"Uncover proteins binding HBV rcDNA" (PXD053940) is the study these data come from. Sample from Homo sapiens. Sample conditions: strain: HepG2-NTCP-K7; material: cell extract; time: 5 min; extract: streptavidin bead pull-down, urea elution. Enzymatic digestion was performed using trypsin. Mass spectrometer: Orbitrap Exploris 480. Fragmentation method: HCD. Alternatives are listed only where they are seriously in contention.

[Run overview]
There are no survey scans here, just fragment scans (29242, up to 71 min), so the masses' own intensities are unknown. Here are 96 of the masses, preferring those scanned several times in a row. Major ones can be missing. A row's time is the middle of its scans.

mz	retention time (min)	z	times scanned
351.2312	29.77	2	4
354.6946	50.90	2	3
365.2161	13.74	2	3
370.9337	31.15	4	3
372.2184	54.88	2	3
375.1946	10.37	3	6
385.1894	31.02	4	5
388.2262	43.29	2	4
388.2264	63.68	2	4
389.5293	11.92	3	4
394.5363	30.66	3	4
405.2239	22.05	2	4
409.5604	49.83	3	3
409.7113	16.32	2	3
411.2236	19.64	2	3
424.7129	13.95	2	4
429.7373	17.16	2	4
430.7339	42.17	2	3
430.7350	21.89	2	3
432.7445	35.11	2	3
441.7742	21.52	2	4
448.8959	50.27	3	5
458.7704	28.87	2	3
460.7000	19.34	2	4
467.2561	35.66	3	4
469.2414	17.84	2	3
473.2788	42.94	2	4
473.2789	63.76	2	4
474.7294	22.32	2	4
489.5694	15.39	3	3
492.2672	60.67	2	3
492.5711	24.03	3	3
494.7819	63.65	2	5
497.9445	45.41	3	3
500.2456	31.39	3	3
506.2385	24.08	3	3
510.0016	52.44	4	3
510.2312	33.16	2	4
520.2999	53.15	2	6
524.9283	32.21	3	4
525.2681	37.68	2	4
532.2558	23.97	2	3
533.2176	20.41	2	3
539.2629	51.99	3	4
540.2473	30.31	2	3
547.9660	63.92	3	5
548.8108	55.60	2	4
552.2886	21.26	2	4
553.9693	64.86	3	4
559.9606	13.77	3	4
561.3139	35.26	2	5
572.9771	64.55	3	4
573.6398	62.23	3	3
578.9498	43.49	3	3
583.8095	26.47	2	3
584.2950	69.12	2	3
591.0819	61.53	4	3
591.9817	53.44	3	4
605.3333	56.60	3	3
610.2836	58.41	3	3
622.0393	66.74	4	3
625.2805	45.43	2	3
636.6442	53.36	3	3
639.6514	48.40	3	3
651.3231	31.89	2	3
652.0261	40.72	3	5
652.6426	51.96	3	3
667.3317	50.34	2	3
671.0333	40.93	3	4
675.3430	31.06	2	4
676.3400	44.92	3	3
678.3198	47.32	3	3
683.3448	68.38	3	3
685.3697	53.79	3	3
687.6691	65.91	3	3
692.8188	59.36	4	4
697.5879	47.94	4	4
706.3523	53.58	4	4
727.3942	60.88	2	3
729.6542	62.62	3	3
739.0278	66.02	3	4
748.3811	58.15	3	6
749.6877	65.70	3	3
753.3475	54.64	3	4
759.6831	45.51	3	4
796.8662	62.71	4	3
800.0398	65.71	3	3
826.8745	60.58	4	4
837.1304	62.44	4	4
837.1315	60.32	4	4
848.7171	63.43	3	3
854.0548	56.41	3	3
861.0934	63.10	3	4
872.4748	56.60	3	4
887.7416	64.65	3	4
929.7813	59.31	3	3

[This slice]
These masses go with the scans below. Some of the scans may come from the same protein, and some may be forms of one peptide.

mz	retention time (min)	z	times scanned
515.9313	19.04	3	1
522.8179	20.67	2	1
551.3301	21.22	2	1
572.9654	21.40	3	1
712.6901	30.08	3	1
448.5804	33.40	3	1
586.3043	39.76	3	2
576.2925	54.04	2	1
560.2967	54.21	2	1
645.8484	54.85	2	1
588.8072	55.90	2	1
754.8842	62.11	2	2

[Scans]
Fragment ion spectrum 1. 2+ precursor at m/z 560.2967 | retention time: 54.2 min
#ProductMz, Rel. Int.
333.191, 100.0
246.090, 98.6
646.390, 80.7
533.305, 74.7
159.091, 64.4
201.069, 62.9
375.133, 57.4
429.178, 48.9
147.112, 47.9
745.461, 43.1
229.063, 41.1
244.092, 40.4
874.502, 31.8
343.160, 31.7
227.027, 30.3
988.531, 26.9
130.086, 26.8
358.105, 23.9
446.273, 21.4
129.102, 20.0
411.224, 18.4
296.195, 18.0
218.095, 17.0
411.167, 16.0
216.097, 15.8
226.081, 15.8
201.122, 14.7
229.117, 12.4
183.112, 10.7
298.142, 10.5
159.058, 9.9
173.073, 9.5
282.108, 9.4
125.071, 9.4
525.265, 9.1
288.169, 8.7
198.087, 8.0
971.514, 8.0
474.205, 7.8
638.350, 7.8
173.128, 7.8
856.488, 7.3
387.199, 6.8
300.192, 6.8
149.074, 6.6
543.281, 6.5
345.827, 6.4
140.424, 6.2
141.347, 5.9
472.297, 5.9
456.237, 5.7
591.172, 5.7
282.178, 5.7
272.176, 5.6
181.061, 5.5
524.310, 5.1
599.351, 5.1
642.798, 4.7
Suggested sequence: MNEVISLWK
Estimated confidence: almost certain, 99%
Source protein: Spectrin alpha chain, non-erythrocytic 1 (SPTAN1, Q13813)
Peak identities:
147.11 y1
333.19 y2
446.27 y3
533.31 y4
646.39 y5
745.46 y6
874.50 y7
246.09 b2
375.13 b3
474.21 b4
129.10 y1-H2O
130.09 y1-NH3
856.49 y7-H2O
971.51 y8-NH3
229.06 b2-NH3
358.11 b3-NH3
218.10 a2
173.13 IS-CO internal
183.11 IS-H2O internal
201.12 IS internal
216.10 NE-CO internal
226.08 NE-H2O internal
229.12 EV internal
244.09 NE internal
282.18 VIS-H2O internal
300.19 VIS internal
343.16 NEV internal
387.20 SLW internal
159.09 imm W

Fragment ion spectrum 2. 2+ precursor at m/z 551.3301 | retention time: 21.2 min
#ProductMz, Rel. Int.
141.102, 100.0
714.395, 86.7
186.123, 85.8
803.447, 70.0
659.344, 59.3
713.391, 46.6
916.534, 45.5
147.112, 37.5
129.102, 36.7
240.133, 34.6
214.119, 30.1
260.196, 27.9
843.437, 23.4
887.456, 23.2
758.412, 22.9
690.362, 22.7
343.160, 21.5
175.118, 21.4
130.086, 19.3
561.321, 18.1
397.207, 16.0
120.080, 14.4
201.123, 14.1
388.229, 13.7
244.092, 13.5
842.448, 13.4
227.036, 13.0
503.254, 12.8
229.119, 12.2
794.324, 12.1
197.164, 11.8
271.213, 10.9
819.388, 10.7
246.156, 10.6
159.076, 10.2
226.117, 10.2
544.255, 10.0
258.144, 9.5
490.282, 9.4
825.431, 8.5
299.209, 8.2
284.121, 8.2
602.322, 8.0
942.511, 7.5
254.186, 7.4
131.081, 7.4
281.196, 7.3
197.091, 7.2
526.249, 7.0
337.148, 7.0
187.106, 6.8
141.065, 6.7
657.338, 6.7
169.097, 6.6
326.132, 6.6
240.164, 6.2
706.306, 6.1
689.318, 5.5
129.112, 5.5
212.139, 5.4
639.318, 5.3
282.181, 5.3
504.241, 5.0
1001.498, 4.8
Suggested sequence: (+57.02)-KLLEATELK
Estimated confidence: more likely than not, 70%
Other possibilities: K(+57.02)LLEATELK - less likely, 20%
Same sequence; the site is what is uncertain.
Source protein: Spectrin alpha chain, non-erythrocytic 1 (SPTAN1, Q13813)
Peak identities, taking the likeliest candidate:
147.11 y1
260.20 y2
490.28 y4
561.32 y5
690.36 y6
803.45 y7
916.53 y8
186.12 b1
299.21 b2
842.45 b7
129.10 y1-H2O
130.09 y1-NH3
281.20 b2-H2O
282.18 b2-NH3
825.43 b7-NH3
271.21 a2

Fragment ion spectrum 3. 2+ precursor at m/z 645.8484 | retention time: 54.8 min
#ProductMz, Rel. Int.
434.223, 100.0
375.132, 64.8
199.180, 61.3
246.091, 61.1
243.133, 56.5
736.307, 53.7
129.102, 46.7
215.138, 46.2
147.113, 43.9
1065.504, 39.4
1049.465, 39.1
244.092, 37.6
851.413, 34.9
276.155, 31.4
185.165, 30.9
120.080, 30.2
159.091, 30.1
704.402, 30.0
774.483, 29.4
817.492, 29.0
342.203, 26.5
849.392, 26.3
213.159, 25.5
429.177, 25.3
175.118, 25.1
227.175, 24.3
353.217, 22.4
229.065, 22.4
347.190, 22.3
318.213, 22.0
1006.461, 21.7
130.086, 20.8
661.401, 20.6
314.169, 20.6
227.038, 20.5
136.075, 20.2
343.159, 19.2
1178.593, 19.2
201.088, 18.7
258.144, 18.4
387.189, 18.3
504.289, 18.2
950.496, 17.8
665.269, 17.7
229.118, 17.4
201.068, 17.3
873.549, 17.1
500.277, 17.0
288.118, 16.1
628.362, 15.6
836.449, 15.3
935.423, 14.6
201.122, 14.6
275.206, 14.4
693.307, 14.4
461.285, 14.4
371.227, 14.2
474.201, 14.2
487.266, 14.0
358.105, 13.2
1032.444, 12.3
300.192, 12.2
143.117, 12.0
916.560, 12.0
Relative to scan 1, this peptide measures about 171.10 Da heavier. The peaks in common include that scan's b2, b3, b4 and y1. Moved by the same mass: scan 1's y2 to 504.29 (y3 here), y4 to 704.40 (y5 here), y5 to 817.49 (y6 here), y6 to 916.56 (y7 here).
Suggested sequence: MNEVISLWK(+43.01)K
Estimated confidence: highly likely, 90%
Source protein: Spectrin alpha chain, non-erythrocytic 1 (SPTAN1, Q13813)
Peak identities:
147.11 y1
318.21 y2
504.29 y3
704.40 y5
817.49 y6
916.56 y7
246.09 b2
375.13 b3
474.20 b4
129.10 y1-H2O
130.09 y1-NH3
487.27 y3-NH3
229.07 b2-NH3
358.11 b3-NH3
300.19 VIS internal
342.20 EVI internal
343.16 NEV internal
159.09 imm W

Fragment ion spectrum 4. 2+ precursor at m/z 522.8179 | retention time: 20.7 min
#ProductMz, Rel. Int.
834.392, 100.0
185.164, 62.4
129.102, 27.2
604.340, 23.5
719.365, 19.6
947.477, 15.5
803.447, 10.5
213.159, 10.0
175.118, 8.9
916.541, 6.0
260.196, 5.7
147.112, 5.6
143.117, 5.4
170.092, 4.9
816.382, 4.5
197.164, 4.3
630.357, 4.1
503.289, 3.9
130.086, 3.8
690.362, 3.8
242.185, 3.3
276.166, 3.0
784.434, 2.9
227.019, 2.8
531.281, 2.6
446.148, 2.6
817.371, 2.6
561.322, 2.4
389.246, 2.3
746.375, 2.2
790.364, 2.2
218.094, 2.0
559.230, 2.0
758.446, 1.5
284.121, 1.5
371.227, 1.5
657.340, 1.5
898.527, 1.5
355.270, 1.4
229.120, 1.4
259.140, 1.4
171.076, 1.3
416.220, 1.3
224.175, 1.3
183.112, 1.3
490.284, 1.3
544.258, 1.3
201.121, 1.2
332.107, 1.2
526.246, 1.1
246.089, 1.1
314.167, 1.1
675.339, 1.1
Suggested sequence: KLLEATELK
Estimated confidence: highly likely, 90%
Source protein: Spectrin alpha chain, non-erythrocytic 1 (SPTAN1, Q13813)
Peak identities:
147.11 y1
260.20 y2
490.28 y4
561.32 y5
690.36 y6
803.45 y7
916.54 y8
242.19 b2
355.27 b3
898.53 b8
129.10 y1-H2O
130.09 y1-NH3
371.23 y3-H2O
224.18 b2-H2O
Further peaks fit a co-eluting peptide: VIDDTNITR [z=2] - y1 175.12, b2 213.16, y2 276.17, y4 503.29, b5 544.26, y5 604.34, y6 719.37, y7 834.39, y8 947.48

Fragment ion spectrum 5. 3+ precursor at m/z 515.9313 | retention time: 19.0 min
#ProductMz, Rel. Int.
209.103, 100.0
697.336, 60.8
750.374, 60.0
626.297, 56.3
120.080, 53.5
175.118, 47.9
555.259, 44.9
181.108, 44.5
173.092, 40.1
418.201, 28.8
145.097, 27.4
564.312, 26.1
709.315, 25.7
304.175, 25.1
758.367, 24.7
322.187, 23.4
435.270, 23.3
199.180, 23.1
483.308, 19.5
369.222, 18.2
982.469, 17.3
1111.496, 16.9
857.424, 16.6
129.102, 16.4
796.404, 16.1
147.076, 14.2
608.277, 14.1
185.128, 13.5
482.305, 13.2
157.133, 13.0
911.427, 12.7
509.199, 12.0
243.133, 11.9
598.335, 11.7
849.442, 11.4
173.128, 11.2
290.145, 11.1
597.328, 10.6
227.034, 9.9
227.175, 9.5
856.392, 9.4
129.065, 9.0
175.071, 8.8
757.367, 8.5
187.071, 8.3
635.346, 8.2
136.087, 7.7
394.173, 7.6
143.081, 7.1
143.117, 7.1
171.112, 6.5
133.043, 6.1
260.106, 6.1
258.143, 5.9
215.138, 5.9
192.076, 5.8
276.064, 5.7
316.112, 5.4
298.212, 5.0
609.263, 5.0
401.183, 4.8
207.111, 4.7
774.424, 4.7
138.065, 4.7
Suggested sequence: HALLEADVAAHQDR
Estimated confidence: almost certain, 99%
Source protein: Spectrin alpha chain, non-erythrocytic 1 (SPTAN1, Q13813)
Peak identities:
175.12 y1
290.15 y2
418.20 y3
555.26 y4
626.30 y5
697.34 y6
796.40 y7
911.43 y8
982.47 y9
1111.50 y10
209.10 b2
322.19 b3
435.27 b4
564.31 b5
635.35 b6
750.37 b7
849.44 b8
609.26 y5-NH3
304.18 b3-H2O
181.11 a2
143.08 AA internal
143.12 VA-CO internal
157.13 AL-CO internal
171.11 VA internal
185.13 AL internal
187.07 AD internal
199.18 LL-CO internal
215.14 LE-CO internal
227.18 LL internal
243.13 LE internal
298.21 ALL internal
316.11 EAD internal

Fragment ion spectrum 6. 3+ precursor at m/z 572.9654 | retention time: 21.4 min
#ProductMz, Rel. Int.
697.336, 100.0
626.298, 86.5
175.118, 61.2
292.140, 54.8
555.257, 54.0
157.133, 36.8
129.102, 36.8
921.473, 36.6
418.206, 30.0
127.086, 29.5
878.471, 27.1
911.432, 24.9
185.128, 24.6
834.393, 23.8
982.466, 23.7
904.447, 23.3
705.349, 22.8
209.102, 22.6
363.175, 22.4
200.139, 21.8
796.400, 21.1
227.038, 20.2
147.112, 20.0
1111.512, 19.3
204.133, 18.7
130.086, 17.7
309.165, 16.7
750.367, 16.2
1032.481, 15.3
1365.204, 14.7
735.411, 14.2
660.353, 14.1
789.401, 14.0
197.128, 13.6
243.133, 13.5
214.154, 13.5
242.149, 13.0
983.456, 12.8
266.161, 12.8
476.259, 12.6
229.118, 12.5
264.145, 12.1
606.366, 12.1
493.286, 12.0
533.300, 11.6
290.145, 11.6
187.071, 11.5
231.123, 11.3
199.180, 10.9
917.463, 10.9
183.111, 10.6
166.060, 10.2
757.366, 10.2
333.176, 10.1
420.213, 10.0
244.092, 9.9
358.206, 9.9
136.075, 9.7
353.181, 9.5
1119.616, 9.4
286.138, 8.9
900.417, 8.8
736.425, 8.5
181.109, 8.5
Suggested sequence: (+43.01)-KHALLEADVAAHQDR
Estimated confidence: less likely, 35%
Other possibilities: K(+43.01)HALLEADVAAHQDR - less likely, 30%
Same sequence; the site is what is uncertain.
Source protein: Spectrin alpha chain, non-erythrocytic 1 (SPTAN1, Q13813), if the peptide is right
Peak identities, taking the likeliest candidate:
175.12 y1
290.15 y2
418.21 y3
555.26 y4
626.30 y5
697.34 y6
796.40 y7
911.43 y8
982.47 y9
1111.51 y10
309.17 b2
493.29 b4
606.37 b5
735.41 b6
921.47 b8
292.14 b2-NH3
363.18 b3-NH3
476.26 b4-NH3
904.45 b8-NH3
157.13 AL-CO internal
181.11 HA-CO internal
185.13 AL internal
187.07 AD internal
209.10 HA internal
242.15 VAA internal
243.13 LE internal
244.09 QD internal
286.14 ADV internal

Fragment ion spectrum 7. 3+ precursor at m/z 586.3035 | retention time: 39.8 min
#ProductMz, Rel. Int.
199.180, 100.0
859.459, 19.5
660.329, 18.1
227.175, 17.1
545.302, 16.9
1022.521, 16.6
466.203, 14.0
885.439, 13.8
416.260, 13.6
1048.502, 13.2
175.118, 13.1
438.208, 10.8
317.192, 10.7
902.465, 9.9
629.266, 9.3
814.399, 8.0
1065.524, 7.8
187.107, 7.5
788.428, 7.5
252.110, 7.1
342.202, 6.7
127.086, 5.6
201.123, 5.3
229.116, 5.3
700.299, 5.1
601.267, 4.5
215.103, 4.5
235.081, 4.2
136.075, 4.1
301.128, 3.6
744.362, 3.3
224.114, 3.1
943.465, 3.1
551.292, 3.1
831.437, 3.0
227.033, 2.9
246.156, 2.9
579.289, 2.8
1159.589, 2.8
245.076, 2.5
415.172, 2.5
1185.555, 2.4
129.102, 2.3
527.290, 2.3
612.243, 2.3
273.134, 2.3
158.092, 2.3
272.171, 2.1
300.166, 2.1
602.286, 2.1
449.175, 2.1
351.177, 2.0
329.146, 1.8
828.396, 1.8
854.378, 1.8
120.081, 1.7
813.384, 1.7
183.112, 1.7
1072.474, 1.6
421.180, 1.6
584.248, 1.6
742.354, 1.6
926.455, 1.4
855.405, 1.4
Suggested sequence: LIDVNHYAK(+43.01)DEVAAR
Estimated confidence: highly likely, 85%
Source protein: Spectrin alpha chain, non-erythrocytic 1 (SPTAN1, Q13813)
Peak identities:
175.12 y1
246.16 y2
317.19 y3
416.26 y4
545.30 y5
660.33 y6
831.44 y7
902.47 y8
1065.52 y9
227.18 b2
342.20 b3
158.09 y1-NH3
300.17 y3-NH3
527.29 y5-H2O
814.40 y7-NH3
885.44 y8-NH3
1048.50 y9-NH3
1185.56 y10-NH3
199.18 a2
187.11 DV-CO internal
201.12 ID-CO internal
215.10 DV internal
224.11 NH-CO internal
229.12 ID internal
245.08 DE internal
252.11 NH internal
273.13 HY-CO internal
301.13 HY internal
329.15 DVN internal
351.18 VNH internal
415.17 NHY internal
466.20 DVNH internal
136.08 imm Y

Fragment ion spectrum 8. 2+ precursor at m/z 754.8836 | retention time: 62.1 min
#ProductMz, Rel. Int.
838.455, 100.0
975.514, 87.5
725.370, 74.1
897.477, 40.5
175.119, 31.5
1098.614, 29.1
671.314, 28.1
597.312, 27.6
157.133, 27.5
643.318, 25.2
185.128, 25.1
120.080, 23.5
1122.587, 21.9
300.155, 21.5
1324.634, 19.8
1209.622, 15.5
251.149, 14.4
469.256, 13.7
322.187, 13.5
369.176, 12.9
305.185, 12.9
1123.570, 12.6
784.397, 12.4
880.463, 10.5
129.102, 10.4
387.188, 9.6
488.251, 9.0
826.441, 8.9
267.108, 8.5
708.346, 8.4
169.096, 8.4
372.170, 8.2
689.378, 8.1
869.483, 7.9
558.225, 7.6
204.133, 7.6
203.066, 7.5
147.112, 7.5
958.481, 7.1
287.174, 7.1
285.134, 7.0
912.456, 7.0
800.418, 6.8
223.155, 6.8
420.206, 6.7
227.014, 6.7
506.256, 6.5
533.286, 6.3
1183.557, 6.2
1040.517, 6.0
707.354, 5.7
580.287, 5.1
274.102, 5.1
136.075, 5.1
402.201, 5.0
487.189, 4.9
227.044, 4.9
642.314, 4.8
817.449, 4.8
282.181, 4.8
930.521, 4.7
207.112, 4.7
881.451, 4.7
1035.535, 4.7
Suggested sequence: LADSFHLQQFFR
Estimated confidence: almost certain, 99%
Source protein: Spectrin alpha chain, non-erythrocytic 1 (SPTAN1, Q13813)
Peak identities:
175.12 y1
322.19 y2
469.26 y3
597.31 y4
725.37 y5
838.46 y6
975.51 y7
1122.59 y8
1209.62 y9
1324.63 y10
185.13 b2
300.16 b3
387.19 b4
671.31 b6
784.40 b7
912.46 b8
1040.52 b9
580.29 y4-NH3
708.35 y5-NH3
958.48 y7-NH3
369.18 b4-H2O
157.13 a2
643.32 a6
203.07 DS internal
223.16 HL-CO internal
251.15 HL internal
274.10 ADS internal
285.13 FH internal
120.08 imm F

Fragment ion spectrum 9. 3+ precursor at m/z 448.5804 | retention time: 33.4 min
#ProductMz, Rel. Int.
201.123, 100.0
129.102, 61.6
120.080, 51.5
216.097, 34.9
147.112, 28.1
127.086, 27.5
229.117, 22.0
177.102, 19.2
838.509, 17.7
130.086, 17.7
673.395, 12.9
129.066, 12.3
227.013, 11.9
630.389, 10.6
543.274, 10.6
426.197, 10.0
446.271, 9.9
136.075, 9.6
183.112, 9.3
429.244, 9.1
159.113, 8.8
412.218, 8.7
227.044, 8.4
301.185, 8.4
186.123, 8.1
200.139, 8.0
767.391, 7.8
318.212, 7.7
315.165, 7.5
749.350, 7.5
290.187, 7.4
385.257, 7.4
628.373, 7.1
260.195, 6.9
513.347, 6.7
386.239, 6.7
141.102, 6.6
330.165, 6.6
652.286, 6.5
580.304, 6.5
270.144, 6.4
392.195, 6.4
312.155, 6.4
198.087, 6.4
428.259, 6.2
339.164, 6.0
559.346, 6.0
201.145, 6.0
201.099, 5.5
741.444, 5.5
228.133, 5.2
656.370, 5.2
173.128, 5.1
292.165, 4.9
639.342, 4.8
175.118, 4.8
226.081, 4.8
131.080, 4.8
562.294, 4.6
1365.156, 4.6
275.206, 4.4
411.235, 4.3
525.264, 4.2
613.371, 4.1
Suggested sequence: DLTNVQNLQK(+43.01)K
Estimated confidence: highly likely, 90%
Source protein: Spectrin alpha chain, non-erythrocytic 1 (SPTAN1, Q13813)
Peak identities:
147.11 y1
318.21 y2
446.27 y3
559.35 y4
673.40 y5
229.12 b2
330.17 b3
543.27 b5
129.10 y1-H2O
130.09 y1-NH3
301.19 y2-NH3
428.26 y3-H2O
429.24 y3-NH3
656.37 y5-NH3
312.16 b3-H2O
426.20 b4-H2O
525.26 b5-H2O
201.12 a2
315.17 TNV internal

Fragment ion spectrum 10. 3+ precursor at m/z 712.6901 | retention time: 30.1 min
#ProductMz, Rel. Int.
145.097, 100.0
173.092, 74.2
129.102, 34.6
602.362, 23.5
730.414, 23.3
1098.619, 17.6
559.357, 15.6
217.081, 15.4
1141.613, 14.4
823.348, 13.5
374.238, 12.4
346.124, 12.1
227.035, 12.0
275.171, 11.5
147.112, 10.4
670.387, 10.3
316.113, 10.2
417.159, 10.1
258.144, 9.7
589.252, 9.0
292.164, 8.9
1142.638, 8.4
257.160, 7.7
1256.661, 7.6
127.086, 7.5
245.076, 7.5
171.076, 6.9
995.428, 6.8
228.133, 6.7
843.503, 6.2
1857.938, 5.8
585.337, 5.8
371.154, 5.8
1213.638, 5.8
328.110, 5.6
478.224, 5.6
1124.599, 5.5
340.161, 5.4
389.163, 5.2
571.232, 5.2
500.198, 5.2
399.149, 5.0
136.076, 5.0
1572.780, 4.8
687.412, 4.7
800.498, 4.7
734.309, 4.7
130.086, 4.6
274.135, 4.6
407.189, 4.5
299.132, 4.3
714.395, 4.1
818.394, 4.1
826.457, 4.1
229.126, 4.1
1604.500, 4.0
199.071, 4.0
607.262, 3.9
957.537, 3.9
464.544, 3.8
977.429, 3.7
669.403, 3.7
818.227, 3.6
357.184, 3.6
Suggested sequence: TATDEAYKDPSNLQGK(+43.01)VQK
Estimated confidence: less likely, 35%
Source protein: Spectrin alpha chain, non-erythrocytic 1 (SPTAN1, Q13813), if the peptide is right
Peak identities:
147.11 y1
275.17 y2
374.24 y3
602.36 y5
730.41 y6
843.50 y7
957.54 y8
1141.61 y10
1256.66 y11
173.09 b2
274.14 b3
389.16 b4
589.25 b6
995.43 b9
129.10 y1-H2O
130.09 y1-NH3
257.16 y2-H2O
258.14 y2-NH3
585.34 y5-NH3
1124.60 y10-NH3
371.15 b4-H2O
500.20 b5-H2O
571.23 b6-H2O
734.31 b7-H2O
977.43 b9-H2O
145.10 a2
199.07 TD-H2O internal
217.08 TD internal
228.13 NL internal
245.08 DE internal
292.16 YK internal
299.13 PSN internal
316.11 DEA internal
328.11 TDE-H2O internal
346.12 TDE internal
407.19 YKD internal
417.16 ATDE internal
478.22 AYKD internal
136.08 imm Y

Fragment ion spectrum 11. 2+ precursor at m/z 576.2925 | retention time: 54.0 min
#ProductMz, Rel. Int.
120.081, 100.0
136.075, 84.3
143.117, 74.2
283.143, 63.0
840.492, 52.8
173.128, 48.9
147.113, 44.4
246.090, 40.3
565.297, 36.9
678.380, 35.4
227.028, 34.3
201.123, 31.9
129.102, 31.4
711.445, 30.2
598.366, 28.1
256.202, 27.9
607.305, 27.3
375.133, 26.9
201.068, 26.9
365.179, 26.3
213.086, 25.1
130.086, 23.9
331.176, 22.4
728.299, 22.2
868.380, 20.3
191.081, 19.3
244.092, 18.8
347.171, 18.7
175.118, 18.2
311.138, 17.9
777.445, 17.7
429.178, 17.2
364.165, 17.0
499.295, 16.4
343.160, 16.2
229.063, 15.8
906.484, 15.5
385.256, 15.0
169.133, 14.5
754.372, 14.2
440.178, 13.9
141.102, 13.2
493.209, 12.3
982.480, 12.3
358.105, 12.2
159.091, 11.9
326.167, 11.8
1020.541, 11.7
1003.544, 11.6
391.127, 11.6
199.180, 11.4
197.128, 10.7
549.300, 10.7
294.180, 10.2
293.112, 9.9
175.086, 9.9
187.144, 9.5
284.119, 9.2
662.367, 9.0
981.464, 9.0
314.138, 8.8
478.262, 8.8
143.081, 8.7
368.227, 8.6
Relative to scan 1, the neutral mass is about 31.99 Da heavier. Shared peaks include scan 1's b2, b3 and y1. Moved by the same mass: scan 1's y2 to 365.18, y3 to 478.26, y4 to 565.30, y5 to 678.38, y6 to 777.45.
Suggested sequence: MNEVISLW(+31.99)K
Estimated confidence: highly likely, 90%
Source protein: Spectrin alpha chain, non-erythrocytic 1 (SPTAN1, Q13813)
Peak identities:
147.11 y1
365.18 y2
478.26 y3
565.30 y4
678.38 y5
777.45 y6
906.48 y7
1020.54 y8
246.09 b2
375.13 b3
129.10 y1-H2O
130.09 y1-NH3
347.17 y2-H2O
331.18 y5-NH3 2+
229.06 b2-NH3
358.11 b3-NH3
343.16 NEV internal
159.09 imm W

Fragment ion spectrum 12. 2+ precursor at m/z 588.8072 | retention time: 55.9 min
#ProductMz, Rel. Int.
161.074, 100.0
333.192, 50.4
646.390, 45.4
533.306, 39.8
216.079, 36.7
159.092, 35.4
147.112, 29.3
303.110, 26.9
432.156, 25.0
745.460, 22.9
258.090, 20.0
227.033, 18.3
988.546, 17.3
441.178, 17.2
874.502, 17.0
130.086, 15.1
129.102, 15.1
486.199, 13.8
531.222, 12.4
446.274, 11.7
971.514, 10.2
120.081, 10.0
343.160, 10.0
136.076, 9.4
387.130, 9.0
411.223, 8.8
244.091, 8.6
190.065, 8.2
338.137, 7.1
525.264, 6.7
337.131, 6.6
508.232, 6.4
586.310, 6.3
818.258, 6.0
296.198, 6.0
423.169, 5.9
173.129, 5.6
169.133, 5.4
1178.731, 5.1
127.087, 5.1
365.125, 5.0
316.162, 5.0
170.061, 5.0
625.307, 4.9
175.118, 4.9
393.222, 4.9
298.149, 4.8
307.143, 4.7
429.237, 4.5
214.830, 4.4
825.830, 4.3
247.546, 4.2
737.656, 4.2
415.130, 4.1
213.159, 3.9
Against scan 1, the neutral mass is about 57.02 Da heavier. The peaks in common include that scan's y1, y2, y3, y4, y5, y6 and y7. Moved by the same mass: scan 1's b2 to 303.11, b3 to 432.16, b4 to 531.22.
Suggested sequence: (+57.02)-MNEVISLWK
Estimated confidence: highly likely, 90%
Source protein: Spectrin alpha chain, non-erythrocytic 1 (SPTAN1, Q13813)
Peak identities:
147.11 y1
333.19 y2
446.27 y3
533.31 y4
646.39 y5
745.46 y6
874.50 y7
988.55 y8
303.11 b2
432.16 b3
531.22 b4
129.10 y1-H2O
130.09 y1-NH3
316.16 y2-NH3
429.24 y7-NH3 2+
971.51 y8-NH3
415.13 b3-NH3
161.07 a1
213.16 VI internal
244.09 NE internal
343.16 NEV internal
159.09 imm W

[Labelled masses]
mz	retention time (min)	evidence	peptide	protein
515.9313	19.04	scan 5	HALLEADVAAHQDR	SPTAN1
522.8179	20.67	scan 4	KLLEATELK	SPTAN1
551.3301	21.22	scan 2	(+57.02)-KLLEATELK (site uncertain)	SPTAN1
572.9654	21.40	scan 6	(+43.01)-KHALLEADVAAHQDR (only a guess)	SPTAN1, if the peptide is right
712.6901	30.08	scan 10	TATDEAYKDPSNLQGK(+43.01)VQK (only a guess)	SPTAN1, if the peptide is right
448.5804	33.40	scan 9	DLTNVQNLQK(+43.01)K	SPTAN1
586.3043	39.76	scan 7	LIDVNHYAK(+43.01)DEVAAR	SPTAN1
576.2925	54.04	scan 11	MNEVISLW(+31.99)K	SPTAN1
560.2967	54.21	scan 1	MNEVISLWK	SPTAN1
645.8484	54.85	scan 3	MNEVISLWK(+43.01)K	SPTAN1
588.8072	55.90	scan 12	(+57.02)-MNEVISLWK	SPTAN1
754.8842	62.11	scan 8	LADSFHLQQFFR	SPTAN1

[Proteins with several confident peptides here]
- Scans 1, 2, 3, 4, 5, 7, 8, 9, 11 and 12: 7 peptides of Spectrin alpha chain, non-erythrocytic 1 (SPTAN1, Q13813). These scans cover residues 569-580, 638-670 and 709-733 of its 2472 residues. Scans 6 and 10 may belong here too.